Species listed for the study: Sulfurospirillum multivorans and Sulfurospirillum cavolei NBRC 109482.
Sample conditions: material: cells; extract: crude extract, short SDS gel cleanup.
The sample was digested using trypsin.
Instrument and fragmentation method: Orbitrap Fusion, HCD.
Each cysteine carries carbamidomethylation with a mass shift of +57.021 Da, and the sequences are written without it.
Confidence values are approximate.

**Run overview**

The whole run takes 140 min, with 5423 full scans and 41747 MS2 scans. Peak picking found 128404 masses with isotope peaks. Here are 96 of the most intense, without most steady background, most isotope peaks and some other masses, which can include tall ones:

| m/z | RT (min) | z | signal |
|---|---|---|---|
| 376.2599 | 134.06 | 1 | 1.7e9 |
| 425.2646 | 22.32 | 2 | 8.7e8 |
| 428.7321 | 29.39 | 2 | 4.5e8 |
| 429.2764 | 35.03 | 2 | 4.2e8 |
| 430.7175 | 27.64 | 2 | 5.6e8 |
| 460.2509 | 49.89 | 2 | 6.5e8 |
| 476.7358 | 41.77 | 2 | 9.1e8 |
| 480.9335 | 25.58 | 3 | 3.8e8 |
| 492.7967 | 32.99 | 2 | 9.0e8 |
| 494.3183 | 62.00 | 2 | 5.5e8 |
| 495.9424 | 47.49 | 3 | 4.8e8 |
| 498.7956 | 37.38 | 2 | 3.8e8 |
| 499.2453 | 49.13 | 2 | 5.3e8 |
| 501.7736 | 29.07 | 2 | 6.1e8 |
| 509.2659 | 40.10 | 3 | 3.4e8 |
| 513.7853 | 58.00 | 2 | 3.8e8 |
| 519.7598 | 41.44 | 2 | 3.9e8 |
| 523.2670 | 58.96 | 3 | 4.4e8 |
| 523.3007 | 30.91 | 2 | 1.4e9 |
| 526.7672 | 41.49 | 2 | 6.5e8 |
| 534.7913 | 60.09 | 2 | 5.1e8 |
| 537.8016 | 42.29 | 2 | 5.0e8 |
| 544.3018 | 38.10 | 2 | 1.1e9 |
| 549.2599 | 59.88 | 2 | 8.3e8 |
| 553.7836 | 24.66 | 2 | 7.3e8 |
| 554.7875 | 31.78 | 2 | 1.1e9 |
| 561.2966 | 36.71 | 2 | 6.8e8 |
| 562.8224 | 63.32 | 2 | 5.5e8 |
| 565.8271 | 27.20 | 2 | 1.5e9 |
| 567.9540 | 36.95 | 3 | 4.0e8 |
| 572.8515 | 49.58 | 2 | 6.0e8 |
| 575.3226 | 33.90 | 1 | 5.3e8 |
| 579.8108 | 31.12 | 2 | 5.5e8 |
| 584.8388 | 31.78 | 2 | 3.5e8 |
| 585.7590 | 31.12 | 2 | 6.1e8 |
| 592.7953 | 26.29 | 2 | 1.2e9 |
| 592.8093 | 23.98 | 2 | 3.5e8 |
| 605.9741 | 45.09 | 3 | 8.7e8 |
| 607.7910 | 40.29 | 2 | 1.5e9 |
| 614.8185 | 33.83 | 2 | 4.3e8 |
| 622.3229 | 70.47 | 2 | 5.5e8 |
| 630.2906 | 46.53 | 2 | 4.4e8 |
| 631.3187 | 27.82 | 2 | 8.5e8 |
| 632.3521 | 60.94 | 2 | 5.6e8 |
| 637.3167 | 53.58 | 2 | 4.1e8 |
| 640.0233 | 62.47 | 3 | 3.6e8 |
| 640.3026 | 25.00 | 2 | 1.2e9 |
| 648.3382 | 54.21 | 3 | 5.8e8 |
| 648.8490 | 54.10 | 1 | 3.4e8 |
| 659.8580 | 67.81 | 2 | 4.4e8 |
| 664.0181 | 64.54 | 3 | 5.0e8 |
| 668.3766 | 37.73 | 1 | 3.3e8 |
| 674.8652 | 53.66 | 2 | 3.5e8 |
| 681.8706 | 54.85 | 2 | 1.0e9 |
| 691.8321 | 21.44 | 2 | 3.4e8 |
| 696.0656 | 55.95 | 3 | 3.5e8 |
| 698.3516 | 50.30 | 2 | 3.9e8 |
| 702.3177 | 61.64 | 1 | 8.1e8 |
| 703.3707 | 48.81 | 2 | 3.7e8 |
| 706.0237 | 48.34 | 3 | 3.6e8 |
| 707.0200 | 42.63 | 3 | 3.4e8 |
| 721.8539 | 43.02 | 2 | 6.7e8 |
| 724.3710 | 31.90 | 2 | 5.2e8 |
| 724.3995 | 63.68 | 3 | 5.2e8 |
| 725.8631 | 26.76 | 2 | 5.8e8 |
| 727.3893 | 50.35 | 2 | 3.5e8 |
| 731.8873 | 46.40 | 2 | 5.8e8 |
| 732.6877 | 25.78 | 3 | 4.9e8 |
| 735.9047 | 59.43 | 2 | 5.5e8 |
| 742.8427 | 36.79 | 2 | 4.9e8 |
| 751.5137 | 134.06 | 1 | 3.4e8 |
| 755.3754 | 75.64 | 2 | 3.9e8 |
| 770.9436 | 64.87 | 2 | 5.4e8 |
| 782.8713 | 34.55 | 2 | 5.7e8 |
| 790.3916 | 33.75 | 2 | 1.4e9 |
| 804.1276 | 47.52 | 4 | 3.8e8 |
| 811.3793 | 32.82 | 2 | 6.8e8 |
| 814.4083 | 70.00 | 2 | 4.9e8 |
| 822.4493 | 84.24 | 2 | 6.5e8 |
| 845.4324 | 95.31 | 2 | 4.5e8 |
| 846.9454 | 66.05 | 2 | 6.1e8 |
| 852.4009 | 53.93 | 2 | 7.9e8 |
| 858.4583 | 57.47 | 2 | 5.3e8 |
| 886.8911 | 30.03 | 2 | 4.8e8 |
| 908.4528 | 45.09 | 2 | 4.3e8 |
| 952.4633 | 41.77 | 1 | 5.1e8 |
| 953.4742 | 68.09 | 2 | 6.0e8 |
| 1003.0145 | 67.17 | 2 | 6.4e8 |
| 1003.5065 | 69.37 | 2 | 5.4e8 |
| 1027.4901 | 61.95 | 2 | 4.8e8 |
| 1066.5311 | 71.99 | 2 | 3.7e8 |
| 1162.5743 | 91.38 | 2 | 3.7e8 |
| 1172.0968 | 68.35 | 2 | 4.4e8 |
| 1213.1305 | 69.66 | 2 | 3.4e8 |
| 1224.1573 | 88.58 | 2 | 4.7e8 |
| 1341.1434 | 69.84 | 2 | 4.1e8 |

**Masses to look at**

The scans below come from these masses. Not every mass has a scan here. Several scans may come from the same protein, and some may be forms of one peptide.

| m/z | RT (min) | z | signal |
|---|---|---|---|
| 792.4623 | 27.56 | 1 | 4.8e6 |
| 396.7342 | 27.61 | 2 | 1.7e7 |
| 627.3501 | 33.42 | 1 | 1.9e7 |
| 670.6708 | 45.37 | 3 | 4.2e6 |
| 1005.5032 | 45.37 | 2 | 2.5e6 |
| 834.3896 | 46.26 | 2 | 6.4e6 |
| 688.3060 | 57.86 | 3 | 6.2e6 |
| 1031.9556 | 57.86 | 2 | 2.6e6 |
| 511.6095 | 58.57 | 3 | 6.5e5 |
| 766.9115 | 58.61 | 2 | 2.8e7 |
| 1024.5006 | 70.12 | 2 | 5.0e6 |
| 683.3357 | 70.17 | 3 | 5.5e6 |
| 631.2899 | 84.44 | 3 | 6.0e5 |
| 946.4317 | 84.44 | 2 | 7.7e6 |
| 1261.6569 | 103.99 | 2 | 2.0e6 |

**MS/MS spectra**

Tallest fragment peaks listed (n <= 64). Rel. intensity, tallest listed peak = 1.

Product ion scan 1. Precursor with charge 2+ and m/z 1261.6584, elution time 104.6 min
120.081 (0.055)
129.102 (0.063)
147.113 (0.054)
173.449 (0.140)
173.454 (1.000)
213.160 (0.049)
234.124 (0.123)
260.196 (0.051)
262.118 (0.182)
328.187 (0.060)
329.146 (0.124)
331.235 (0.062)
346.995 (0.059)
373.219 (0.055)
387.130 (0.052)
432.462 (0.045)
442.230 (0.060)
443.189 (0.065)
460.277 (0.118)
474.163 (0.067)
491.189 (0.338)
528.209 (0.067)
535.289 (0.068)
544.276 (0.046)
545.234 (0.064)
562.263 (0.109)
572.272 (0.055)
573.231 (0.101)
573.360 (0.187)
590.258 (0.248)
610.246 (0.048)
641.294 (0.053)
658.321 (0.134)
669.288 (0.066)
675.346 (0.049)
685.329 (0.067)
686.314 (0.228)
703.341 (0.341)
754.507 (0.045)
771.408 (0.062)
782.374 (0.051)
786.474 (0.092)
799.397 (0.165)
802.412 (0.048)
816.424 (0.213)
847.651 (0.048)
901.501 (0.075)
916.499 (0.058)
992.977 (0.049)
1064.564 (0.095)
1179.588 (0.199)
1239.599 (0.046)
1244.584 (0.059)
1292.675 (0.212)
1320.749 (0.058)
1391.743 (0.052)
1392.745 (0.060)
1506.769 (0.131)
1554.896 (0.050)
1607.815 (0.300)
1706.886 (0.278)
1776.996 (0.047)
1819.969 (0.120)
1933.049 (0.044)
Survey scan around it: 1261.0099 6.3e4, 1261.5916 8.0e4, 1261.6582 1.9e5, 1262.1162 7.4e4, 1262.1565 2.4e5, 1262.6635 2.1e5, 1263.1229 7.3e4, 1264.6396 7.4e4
Possible identities:
1) NFNDVLIVTDVLDYDNVIEALK | 0.99
Source protein: Bifunctional purine biosynthesis protein PurH (purH, A0AA86AM24)
Peak annotations: 147.11 y1, 260.20 y2, 331.24 y3, 460.28 y4, 573.36 y5, 786.47 y7, 901.50 y8, 1064.56 y9, 1179.59 y10, 1292.68 y11, 1391.74 y12, 1506.77 y13, 1607.82 y14, 1706.89 y15, 1819.97 y16, 1933.05 y17, 262.12 b2, 491.19 b4, 590.26 b5, 703.34 b6, 816.42 b7, 129.10 y1-H2O, 474.16 b4-NH3, 573.23 b5-NH3, 685.33 b6-H2O, 686.31 b6-NH3, 799.40 b7-NH3, 234.12 a2, 562.26 a5, 675.35 a6, 213.16 int(VL), 328.19 int(DVL), 329.15 int(NDV), 442.23 int(NDVL), 120.08 immonium F, 1392.75 y12 isotope

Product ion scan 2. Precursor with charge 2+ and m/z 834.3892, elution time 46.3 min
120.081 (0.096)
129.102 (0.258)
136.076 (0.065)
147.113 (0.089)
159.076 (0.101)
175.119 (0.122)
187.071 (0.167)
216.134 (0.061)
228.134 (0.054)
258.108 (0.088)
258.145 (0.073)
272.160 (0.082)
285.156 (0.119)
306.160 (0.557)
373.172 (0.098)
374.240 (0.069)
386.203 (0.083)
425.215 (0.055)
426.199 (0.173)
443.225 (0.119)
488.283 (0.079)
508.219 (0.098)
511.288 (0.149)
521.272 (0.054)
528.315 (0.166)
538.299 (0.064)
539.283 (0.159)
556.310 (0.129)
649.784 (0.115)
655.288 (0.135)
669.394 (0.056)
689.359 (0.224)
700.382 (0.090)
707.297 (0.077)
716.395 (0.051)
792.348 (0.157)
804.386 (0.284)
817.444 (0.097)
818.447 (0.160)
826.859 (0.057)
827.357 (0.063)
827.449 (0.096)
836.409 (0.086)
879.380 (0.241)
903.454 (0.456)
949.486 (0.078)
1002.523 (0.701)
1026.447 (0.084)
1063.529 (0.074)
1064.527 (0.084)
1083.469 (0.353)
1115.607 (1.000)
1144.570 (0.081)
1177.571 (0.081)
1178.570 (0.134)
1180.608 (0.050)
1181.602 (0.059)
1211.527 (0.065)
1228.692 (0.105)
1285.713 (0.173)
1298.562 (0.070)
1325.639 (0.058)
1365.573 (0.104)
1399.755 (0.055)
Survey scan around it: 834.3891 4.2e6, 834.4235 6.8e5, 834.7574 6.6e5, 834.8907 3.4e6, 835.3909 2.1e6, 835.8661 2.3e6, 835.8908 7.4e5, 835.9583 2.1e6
Possible identities:
1) GEASFNNMTDINGAVK | 0.90
Source protein: Bifunctional purine biosynthesis protein PurH (purH, A0AA86AM24)
Peak annotations: 147.11 y1, 374.24 y4, 488.28 y5, 716.40 y7, 817.44 y8, 187.07 b2, 258.11 b3, 129.10 y1-H2O, 159.08 a2, 120.08 immonium F

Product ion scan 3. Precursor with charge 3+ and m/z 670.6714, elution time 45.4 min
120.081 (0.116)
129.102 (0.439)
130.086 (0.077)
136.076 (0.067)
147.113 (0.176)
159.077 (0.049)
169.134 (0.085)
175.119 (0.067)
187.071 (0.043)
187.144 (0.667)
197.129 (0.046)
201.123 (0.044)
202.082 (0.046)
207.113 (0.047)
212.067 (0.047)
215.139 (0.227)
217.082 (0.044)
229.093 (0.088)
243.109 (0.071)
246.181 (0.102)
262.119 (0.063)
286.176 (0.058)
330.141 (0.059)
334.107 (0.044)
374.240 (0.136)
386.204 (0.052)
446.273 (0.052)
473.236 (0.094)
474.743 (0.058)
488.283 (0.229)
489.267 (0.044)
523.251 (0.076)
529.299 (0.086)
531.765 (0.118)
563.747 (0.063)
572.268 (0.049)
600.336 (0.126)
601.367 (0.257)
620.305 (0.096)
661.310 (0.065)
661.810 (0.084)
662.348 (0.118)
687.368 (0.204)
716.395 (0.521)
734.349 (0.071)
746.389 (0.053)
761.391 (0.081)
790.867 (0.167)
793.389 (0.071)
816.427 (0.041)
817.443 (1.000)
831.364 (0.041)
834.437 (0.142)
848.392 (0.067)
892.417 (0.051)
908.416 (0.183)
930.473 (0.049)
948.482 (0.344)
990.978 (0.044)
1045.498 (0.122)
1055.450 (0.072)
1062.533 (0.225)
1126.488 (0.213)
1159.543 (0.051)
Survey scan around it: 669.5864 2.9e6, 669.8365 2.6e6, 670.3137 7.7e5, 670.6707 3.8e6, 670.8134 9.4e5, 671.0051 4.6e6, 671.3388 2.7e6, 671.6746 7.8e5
Relative to scan 2, this peptide measures about 342.23 Da heavier. Shared peaks include scan 2's y1, y4, y5, y7 and y8. Shifted by that mass: that scan's b2 to 529.30 (b5 here), b3 to 600.34 (b6 here).
Possible identities:
1) TLKGEASFNNMTDINGAVK | 0.99
Source protein: Bifunctional purine biosynthesis protein PurH (purH, A0AA86AM24)
Peak annotations: 147.11 y1, 246.18 y2, 374.24 y4, 488.28 y5, 601.37 y6, 716.40 y7, 817.44 y8, 215.14 b2, 529.30 b5, 600.34 b6, 687.37 b7, 834.44 b8, 948.48 b9, 474.74 b9²⁺, 1062.53 b10, 531.77 b10²⁺, 129.10 y1-H2O, 130.09 y1-NH3, 1159.54 y11-NH3, 197.13 b2-H2O, 816.43 b8-H2O, 930.47 b9-H2O, 1045.50 b10-NH3, 523.25 b10-NH3²⁺, 187.14 a2, 159.08 int(AS), 187.07 int(GE), 217.08 int(TD), 229.09 int(NN), 243.11 int(NGA), 262.12 int(FN), 386.20 int(KGEA), 120.08 immonium F

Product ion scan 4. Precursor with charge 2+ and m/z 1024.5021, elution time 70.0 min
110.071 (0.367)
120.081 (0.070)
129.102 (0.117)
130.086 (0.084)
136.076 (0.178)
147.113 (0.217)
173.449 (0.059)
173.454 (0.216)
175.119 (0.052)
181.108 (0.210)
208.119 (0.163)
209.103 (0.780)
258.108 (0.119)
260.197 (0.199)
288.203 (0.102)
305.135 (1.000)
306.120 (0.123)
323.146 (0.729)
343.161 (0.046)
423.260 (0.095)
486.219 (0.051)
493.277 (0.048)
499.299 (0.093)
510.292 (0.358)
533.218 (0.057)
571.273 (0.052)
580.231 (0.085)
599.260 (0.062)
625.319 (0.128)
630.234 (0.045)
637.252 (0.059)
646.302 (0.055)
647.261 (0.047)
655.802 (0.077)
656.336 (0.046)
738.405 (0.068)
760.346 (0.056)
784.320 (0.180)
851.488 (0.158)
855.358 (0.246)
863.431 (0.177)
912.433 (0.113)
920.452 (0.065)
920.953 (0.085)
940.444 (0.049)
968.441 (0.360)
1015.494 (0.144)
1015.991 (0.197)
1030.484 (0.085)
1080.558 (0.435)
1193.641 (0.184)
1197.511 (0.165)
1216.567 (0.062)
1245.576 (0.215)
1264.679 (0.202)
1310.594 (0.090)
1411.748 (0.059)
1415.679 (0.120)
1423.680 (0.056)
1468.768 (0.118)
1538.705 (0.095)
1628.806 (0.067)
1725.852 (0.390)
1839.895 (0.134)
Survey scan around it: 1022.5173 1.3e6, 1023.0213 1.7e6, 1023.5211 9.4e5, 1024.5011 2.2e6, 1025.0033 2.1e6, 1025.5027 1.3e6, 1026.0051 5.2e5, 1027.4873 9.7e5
Possible identities:
1) HANPCGFAIGGDLLDSYIK | 0.99
Source protein: Bifunctional purine biosynthesis protein PurH (purH, A0AA86AM24)
Peak annotations: 147.11 y1, 260.20 y2, 423.26 y3, 510.29 y4, 625.32 y5, 738.41 y6, 851.49 y7, 1080.56 y10, 1193.64 y11, 1264.68 y12, 1411.75 y13, 1468.77 y14, 1628.81 y15, 1725.85 y16, 863.43 y16²⁺, 1839.90 y17, 920.45 y17²⁺, 209.10 b2, 323.15 b3, 580.23 b5, 637.25 b6, 784.32 b7, 855.36 b8, 968.44 b9, 1197.51 b12, 599.26 b12²⁺, 1310.59 b13, 655.80 b13²⁺, 1423.68 b14, 1538.71 b15, 129.10 y1-H2O, 130.09 y1-NH3, 305.14 b3-H2O, 306.12 b3-NH3, 181.11 a2, 940.44 a9, 1015.49 parent-H2O²⁺, 1015.99 parent-NH3²⁺, 343.16 int(IGGD), 533.22 int(PCGFA), 646.30 int(PCGFAI), 110.07 immonium H, 120.08 immonium F, 136.08 immonium Y, 920.95 y17²⁺ isotope

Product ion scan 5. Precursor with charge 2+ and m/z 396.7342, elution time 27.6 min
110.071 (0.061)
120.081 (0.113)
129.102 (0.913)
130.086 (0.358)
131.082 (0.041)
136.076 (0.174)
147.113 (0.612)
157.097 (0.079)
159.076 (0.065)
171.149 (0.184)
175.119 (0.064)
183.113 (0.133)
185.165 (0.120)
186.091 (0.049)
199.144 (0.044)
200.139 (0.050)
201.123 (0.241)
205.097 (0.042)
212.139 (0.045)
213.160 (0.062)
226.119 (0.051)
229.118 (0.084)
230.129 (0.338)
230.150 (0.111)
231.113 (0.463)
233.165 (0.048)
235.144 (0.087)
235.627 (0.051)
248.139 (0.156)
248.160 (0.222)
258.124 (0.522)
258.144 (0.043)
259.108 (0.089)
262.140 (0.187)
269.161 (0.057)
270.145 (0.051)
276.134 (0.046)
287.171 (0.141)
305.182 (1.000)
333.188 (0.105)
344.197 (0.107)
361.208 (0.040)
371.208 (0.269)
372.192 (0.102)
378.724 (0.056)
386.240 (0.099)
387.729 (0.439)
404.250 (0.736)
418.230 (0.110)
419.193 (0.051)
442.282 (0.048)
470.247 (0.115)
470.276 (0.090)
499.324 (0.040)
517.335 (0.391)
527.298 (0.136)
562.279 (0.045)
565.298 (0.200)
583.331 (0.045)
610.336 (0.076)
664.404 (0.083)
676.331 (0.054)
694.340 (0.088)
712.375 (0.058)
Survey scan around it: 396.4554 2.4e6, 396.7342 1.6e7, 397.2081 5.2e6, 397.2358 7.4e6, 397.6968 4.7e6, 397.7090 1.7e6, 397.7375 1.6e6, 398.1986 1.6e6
Possible identities:
1) QFIVGTK | 0.99
Source protein: Bifunctional purine biosynthesis protein PurH (purH, A0AA86AM24)
Peak annotations: 147.11 y1, 248.16 y2, 305.18 y3, 404.25 y4, 517.34 y5, 664.40 y6, 276.13 b2, 129.10 y1-H2O, 130.09 y1-NH3, 230.15 y2-H2O, 287.17 y3-H2O, 386.24 y4-H2O, 499.32 y5-H2O, 258.12 b2-H2O, 259.11 b2-NH3, 371.21 b3-H2O, 372.19 b3-NH3, 470.28 b4-H2O, 527.30 b5-H2O, 248.14 a2, 387.73 parent-H2O²⁺, 131.08 int(GT-CO), 157.10 int(VG), 159.08 int(GT), 185.17 int(IV-CO), 213.16 int(IV), 258.14 int(VGT), 120.08 immonium F

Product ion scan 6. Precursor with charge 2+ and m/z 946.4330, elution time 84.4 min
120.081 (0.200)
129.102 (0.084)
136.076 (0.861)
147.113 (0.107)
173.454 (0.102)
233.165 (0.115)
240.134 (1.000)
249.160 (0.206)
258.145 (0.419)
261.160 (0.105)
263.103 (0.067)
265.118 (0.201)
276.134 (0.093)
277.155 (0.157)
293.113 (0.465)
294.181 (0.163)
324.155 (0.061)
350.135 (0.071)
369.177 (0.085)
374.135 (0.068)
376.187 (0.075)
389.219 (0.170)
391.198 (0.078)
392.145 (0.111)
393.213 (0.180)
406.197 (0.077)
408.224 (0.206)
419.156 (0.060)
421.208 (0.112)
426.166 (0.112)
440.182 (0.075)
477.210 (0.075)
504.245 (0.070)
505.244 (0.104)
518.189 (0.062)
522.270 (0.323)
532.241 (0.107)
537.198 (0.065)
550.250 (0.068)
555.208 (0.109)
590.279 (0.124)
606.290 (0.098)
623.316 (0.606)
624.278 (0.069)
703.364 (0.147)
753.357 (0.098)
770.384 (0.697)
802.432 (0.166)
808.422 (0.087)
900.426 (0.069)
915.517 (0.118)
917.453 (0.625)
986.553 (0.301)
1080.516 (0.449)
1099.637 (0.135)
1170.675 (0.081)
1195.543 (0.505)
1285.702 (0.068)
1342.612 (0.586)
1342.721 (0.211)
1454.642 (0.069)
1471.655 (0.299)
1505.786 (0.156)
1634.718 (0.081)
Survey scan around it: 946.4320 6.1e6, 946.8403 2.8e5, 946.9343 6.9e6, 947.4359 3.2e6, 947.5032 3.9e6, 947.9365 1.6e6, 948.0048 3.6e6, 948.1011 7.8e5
Possible identities:
1) GSLYEFDYFFTNNFK | 0.99
Source protein: Bifunctional purine biosynthesis protein PurH (purH, A0AA86AM24)
Peak annotations: 147.11 y1, 294.18 y2, 408.22 y3, 522.27 y4, 623.32 y5, 770.38 y6, 917.45 y7, 1080.52 y8, 1195.54 y9, 1342.61 y10, 1471.66 y11, 1634.72 y12, 258.15 b3, 421.21 b4, 550.25 b5, 129.10 y1-H2O, 277.16 y2-NH3, 391.20 y3-NH3, 505.24 y4-NH3, 606.29 y5-NH3, 753.36 y6-NH3, 900.43 y7-NH3, 240.13 b3-H2O, 532.24 b5-H2O, 393.21 a4, 263.10 int(FD), 265.12 int(YE-CO), 293.11 int(YE), 374.14 int(EFD-H2O), 392.15 int(EFD), 406.20 int(LYE), 426.17 int(FDY), 440.18 int(YEF), 477.21 int(FTNN), 555.21 int(YEFD), 120.08 immonium F, 136.08 immonium Y

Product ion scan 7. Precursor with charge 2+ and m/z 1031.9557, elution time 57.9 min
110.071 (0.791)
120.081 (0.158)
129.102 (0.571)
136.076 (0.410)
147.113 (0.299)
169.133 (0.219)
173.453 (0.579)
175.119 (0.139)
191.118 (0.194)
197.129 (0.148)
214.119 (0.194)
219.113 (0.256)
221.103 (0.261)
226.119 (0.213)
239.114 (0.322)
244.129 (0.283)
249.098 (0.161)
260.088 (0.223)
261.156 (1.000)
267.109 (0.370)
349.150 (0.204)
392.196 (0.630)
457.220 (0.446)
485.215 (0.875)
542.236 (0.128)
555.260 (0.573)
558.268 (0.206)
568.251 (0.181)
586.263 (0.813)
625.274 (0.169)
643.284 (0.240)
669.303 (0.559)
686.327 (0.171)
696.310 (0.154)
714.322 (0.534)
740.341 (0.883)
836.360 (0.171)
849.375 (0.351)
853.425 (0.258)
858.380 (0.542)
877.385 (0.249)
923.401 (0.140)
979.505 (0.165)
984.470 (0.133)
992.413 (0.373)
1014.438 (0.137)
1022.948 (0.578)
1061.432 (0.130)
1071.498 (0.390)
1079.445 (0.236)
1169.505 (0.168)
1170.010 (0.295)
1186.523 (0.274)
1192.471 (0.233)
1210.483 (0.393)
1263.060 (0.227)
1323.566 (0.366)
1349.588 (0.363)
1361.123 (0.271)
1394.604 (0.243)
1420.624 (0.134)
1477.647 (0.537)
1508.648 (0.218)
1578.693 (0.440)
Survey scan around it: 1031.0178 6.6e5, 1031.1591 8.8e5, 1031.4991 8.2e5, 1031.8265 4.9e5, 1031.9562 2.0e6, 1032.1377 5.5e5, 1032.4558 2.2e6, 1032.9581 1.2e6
Possible identities:
1) AFEHTGAYDSMIANYMNK | 0.99
Source protein: Bifunctional purine biosynthesis protein PurH (purH, A0AA86AM24)
Peak annotations: 147.11 y1, 261.16 y2, 392.20 y3, 555.26 y4, 669.30 y5, 740.34 y6, 853.43 y7, 984.47 y8, 1071.50 y9, 1186.52 y10, 1349.59 y11, 1420.62 y12, 1477.65 y13, 1578.69 y14, 858.38 y15²⁺, 219.11 b2, 485.22 b4, 586.26 b5, 643.28 b6, 714.32 b7, 877.39 b8, 992.41 b9, 1079.45 b10, 1210.48 b11, 1323.57 b12, 1394.60 b13, 1508.65 b14, 836.36 b15²⁺, 129.10 y1-H2O, 244.13 y2-NH3, 1169.51 y10-NH3, 849.38 y15-H2O²⁺, 568.25 b5-H2O, 625.27 b6-H2O, 696.31 b7-H2O, 1061.43 b10-H2O, 1192.47 b11-H2O, 191.12 a2, 457.22 a4, 558.27 a5, 686.33 a7, 1022.95 parent-H2O²⁺, 221.10 int(HT-H2O), 239.11 int(HT), 249.10 int(EH-H2O), 267.11 int(EH), 349.15 int(ANY), 110.07 immonium H, 120.08 immonium F, 136.08 immonium Y

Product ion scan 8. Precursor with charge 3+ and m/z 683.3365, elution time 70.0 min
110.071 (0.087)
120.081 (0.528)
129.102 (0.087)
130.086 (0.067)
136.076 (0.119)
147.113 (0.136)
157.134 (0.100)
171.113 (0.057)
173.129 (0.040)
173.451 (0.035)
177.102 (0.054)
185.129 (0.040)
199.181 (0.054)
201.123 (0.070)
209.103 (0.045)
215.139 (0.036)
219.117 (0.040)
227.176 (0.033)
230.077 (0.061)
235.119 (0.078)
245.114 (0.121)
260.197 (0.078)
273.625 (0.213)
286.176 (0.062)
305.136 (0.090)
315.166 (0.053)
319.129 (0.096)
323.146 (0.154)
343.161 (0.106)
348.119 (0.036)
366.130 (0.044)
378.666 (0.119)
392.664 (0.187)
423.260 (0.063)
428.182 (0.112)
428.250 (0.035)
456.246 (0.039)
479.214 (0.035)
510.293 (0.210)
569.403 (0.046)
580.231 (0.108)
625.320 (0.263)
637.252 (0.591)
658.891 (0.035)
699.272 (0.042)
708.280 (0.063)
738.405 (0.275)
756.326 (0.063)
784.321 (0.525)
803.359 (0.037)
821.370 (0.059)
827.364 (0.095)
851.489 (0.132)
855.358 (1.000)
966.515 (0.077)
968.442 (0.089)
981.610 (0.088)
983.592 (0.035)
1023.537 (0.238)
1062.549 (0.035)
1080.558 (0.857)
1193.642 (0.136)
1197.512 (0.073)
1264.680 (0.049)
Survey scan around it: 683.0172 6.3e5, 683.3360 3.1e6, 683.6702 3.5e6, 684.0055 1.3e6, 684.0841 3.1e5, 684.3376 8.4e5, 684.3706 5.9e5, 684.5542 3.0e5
The same neutral mass as scan 4, in a different charge state and at about the same time. The peaks in common include scan 4's y3, y4, y5, y6, y7, y10, y11 and y12.
Possible identities:
1) HANPCGFAIGGDLLDSYIK | 0.99
Source protein: Bifunctional purine biosynthesis protein PurH (purH, A0AA86AM24)
Peak annotations: 147.11 y1, 260.20 y2, 423.26 y3, 510.29 y4, 625.32 y5, 738.41 y6, 851.49 y7, 966.52 y8, 1023.54 y9, 1080.56 y10, 1193.64 y11, 1264.68 y12, 209.10 b2, 323.15 b3, 580.23 b5, 637.25 b6, 319.13 b6²⁺, 784.32 b7, 392.66 b7²⁺, 855.36 b8, 428.18 b8²⁺, 968.44 b9, 1197.51 b12, 129.10 y1-H2O, 130.09 y1-NH3, 1062.55 y10-H2O, 305.14 b3-H2O, 756.33 a7, 827.36 a8, 157.13 int(AI-CO), 171.11 int(IG), 185.13 int(AI), 199.18 int(LL-CO), 227.18 int(LL), 230.08 int(GGD), 343.16 int(IGGD), 348.12 int(DSY-H2O), 366.13 int(DSY), 479.21 int(LDSY), 110.07 immonium H, 120.08 immonium F, 136.08 immonium Y

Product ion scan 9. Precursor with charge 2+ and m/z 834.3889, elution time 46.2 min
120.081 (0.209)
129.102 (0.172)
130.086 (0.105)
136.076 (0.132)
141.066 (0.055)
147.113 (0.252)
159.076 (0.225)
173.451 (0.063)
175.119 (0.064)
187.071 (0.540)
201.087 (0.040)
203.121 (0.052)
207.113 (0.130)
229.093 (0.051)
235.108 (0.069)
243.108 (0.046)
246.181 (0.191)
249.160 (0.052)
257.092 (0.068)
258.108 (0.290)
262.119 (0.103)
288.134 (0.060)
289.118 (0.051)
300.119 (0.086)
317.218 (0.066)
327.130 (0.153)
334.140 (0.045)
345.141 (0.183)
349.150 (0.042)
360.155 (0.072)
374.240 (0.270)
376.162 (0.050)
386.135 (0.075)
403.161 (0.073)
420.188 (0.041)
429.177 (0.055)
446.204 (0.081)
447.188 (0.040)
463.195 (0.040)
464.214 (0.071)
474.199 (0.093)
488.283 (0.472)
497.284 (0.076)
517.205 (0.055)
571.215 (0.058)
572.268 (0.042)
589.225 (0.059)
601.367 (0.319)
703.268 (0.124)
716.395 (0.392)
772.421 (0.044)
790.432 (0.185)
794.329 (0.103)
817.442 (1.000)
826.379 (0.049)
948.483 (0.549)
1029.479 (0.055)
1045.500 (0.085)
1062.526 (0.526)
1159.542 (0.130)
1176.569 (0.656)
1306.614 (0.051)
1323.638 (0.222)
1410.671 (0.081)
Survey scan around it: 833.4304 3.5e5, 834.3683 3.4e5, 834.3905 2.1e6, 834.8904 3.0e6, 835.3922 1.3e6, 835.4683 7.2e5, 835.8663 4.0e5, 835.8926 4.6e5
The same precursor as scan 2 and at about the same time. Shared peaks include that scan's b2, b3, y1, y4, y5, y7 and y8.
Possible identities:
1) GEASFNNMTDINGAVK | 0.99
Source protein: Bifunctional purine biosynthesis protein PurH (purH, A0AA86AM24)
Peak annotations: 147.11 y1, 246.18 y2, 317.22 y3, 374.24 y4, 488.28 y5, 601.37 y6, 716.40 y7, 817.44 y8, 948.48 y9, 1062.53 y10, 1176.57 y11, 1323.64 y12, 1410.67 y13, 187.07 b2, 258.11 b3, 345.14 b4, 129.10 y1-H2O, 130.09 y1-NH3, 1045.50 y10-NH3, 1159.54 y11-NH3, 1306.61 y12-NH3, 327.13 b4-H2O, 474.20 b5-H2O, 589.23 b6-NH3, 703.27 b7-NH3, 159.08 a2, 201.09 int(EA), 207.11 int(SF-CO), 229.09 int(NN), 235.11 int(SF), 243.11 int(NGA), 262.12 int(FN), 349.15 int(SFN), 376.16 int(FNN), 420.19 int(ASFN), 463.20 int(SFNN), 120.08 immonium F

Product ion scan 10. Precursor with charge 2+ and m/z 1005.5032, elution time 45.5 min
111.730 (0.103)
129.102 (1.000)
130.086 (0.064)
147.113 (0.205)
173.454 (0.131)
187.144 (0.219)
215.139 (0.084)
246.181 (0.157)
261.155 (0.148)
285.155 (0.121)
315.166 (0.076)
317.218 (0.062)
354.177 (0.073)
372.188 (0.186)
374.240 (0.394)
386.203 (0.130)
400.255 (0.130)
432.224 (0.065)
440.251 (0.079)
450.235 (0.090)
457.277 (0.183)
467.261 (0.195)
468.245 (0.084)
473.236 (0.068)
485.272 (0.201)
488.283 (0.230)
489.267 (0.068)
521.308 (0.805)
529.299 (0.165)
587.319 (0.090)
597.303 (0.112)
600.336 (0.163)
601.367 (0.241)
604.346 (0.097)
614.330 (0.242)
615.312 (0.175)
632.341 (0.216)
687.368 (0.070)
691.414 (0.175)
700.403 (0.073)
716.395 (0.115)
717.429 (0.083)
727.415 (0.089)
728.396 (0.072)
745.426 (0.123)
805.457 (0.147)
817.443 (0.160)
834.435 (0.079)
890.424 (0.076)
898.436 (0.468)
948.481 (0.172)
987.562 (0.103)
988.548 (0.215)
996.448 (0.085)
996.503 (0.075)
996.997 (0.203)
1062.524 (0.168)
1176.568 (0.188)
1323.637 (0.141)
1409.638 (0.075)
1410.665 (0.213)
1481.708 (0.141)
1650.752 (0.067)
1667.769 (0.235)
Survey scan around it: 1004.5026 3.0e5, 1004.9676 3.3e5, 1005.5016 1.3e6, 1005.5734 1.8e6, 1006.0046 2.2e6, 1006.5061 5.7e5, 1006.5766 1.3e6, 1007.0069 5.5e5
The same neutral mass as scan 3, in a different charge state and at about the same time. Shared peaks include that scan's b10, y1, y2, y4, y5, y6, y7 and y8.
Possible identities:
1) TLKGEASFNNMTDINGAVK | 0.99
Source protein: Bifunctional purine biosynthesis protein PurH (purH, A0AA86AM24)
Peak annotations: 147.11 y1, 246.18 y2, 317.22 y3, 374.24 y4, 488.28 y5, 601.37 y6, 716.40 y7, 817.44 y8, 1176.57 y11, 1323.64 y12, 1410.67 y13, 1481.71 y14, 1667.77 y16, 898.44 y17²⁺, 215.14 b2, 400.26 b4, 529.30 b5, 600.34 b6, 687.37 b7, 834.44 b8, 948.48 b9, 1062.52 b10, 1409.64 b13, 129.10 y1-H2O, 130.09 y1-NH3, 1650.75 y16-NH3, 187.14 a2, 996.50 parent-H2O²⁺, 997.00 parent-NH3²⁺, 285.16 int(ING), 315.17 int(KGE), 386.20 int(KGEA)

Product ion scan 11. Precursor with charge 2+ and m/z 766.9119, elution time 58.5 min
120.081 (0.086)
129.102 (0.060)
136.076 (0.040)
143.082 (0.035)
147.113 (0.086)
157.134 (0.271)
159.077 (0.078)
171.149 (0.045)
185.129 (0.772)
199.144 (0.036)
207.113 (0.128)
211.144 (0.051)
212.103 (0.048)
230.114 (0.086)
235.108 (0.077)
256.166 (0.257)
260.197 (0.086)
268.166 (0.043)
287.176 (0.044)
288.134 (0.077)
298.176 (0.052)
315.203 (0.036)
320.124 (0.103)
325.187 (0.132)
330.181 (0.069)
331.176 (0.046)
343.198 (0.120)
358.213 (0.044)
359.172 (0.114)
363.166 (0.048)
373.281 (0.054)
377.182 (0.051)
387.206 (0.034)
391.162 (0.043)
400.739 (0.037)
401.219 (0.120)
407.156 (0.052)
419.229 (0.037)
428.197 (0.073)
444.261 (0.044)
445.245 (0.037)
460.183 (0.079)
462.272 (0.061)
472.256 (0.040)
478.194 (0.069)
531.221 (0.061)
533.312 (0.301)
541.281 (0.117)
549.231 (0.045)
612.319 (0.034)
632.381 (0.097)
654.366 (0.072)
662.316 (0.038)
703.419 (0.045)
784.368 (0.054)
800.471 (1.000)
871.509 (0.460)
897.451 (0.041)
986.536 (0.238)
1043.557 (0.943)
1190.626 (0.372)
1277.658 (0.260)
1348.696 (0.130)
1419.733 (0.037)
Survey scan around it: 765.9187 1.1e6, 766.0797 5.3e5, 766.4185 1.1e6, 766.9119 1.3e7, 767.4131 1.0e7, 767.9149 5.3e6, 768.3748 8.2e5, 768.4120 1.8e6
Possible identities:
1) IAASFGDAPAVCIIK | 0.99
Source protein: Bifunctional purine biosynthesis protein PurH (purH, A0AA86AM24)
Peak annotations: 147.11 y1, 260.20 y2, 373.28 y3, 533.31 y4, 632.38 y5, 703.42 y6, 800.47 y7, 400.74 y7²⁺, 871.51 y8, 986.54 y9, 1043.56 y10, 1190.63 y11, 1277.66 y12, 1348.70 y13, 1419.73 y14, 185.13 b2, 256.17 b3, 343.20 b4, 662.32 b7, 129.10 y1-H2O, 325.19 b4-H2O, 472.26 b5-H2O, 157.13 a2, 315.20 a4, 143.08 int(AA), 159.08 int(AS), 207.11 int(SF-CO), 212.10 int(AAS-H2O), 230.11 int(AAS), 235.11 int(SF), 268.17 int(PAV), 320.12 int(FGD), 363.17 int(ASFG), 377.18 int(AASF), 387.21 int(CII), 391.16 int(FGDA), 407.16 int(SFGD), 428.20 int(PAVC), 541.28 int(PAVCI), 654.37 int(PAVCII), 120.08 immonium F

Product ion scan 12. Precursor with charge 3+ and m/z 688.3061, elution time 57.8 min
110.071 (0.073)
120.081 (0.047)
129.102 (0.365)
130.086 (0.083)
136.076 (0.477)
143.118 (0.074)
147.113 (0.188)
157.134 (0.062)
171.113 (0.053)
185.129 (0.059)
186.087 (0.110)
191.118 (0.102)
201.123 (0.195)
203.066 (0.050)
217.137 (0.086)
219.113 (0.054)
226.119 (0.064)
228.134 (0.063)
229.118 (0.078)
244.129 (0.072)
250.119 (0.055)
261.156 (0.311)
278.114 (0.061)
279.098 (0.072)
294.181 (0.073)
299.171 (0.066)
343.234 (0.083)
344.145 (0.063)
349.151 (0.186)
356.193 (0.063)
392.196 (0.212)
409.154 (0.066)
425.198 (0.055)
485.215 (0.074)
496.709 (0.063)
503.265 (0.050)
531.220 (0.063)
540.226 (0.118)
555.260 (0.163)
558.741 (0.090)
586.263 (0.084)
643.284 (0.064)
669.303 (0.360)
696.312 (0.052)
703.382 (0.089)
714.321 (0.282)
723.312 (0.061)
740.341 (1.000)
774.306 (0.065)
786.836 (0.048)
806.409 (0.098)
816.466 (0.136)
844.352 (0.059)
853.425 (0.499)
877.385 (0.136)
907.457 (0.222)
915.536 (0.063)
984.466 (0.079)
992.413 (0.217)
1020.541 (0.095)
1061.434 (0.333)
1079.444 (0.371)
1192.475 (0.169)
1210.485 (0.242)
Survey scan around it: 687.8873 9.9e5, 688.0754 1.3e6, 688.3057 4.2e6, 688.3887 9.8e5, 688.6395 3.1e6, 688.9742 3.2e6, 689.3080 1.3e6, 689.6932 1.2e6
The same neutral mass as scan 7, in a different charge state and at about the same time. The peaks in common include that scan's y1, y2, y3, y4, y5, y6, y7 and y8.
Possible identities:
1) AFEHTGAYDSMIANYMNK | 0.99
Source protein: Bifunctional purine biosynthesis protein PurH (purH, A0AA86AM24)
Peak annotations: 147.11 y1, 261.16 y2, 392.20 y3, 555.26 y4, 669.30 y5, 740.34 y6, 853.43 y7, 984.47 y8, 219.11 b2, 485.22 b4, 586.26 b5, 643.28 b6, 714.32 b7, 877.39 b8, 992.41 b9, 496.71 b9²⁺, 1079.44 b10, 540.23 b10²⁺, 1210.49 b11, 129.10 y1-H2O, 130.09 y1-NH3, 244.13 y2-NH3, 723.31 y6-NH3, 696.31 b7-H2O, 1061.43 b10-H2O, 531.22 b10-H2O²⁺, 1192.48 b11-H2O, 191.12 a2, 157.13 int(IA-CO), 185.13 int(IA), 186.09 int(AN), 203.07 int(DS), 250.12 int(NY-CO), 278.11 int(NY), 279.10 int(YD), 299.17 int(IAN), 349.15 int(ANY), 409.15 int(NYM), 110.07 immonium H, 120.08 immonium F, 136.08 immonium Y
Further peaks fit a co-eluting peptide: GGIQITGSLGDVMK (2+), giving 228.13 b3, 356.19 b4, 806.41 y8, 907.46 y9, 1020.54 y10

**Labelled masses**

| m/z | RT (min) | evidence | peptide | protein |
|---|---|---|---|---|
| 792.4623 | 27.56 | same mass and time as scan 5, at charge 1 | QFIVGTK | purH |
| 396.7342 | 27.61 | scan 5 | QFIVGTK | purH |
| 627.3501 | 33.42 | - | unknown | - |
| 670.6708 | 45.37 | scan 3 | TLKGEASFNNMTDINGAVK | purH |
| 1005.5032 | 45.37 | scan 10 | TLKGEASFNNMTDINGAVK | purH |
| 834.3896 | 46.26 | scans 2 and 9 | GEASFNNMTDINGAVK | purH |
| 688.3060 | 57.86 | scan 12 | AFEHTGAYDSMIANYMNK | purH |
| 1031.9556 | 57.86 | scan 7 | AFEHTGAYDSMIANYMNK | purH |
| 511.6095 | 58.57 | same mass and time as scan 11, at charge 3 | IAASFGDAPAVCIIK | purH |
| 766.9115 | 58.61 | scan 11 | IAASFGDAPAVCIIK | purH |
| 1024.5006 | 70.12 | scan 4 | HANPCGFAIGGDLLDSYIK | purH |
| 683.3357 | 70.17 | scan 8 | HANPCGFAIGGDLLDSYIK | purH |
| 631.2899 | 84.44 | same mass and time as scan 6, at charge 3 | GSLYEFDYFFTNNFK | purH |
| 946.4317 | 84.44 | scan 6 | GSLYEFDYFFTNNFK | purH |
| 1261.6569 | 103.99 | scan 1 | NFNDVLIVTDVLDYDNVIEALK | purH |

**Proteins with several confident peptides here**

- Scans 1, 2, 3, 4, 5, 6, 7, 8, 9, 10, 11 and 12: 8 peptides of Bifunctional purine biosynthesis protein PurH (purH, A0AA86AM24). These scans cover residues 134-155, 171-188, 198-204 and 218-285 of its 510 residues.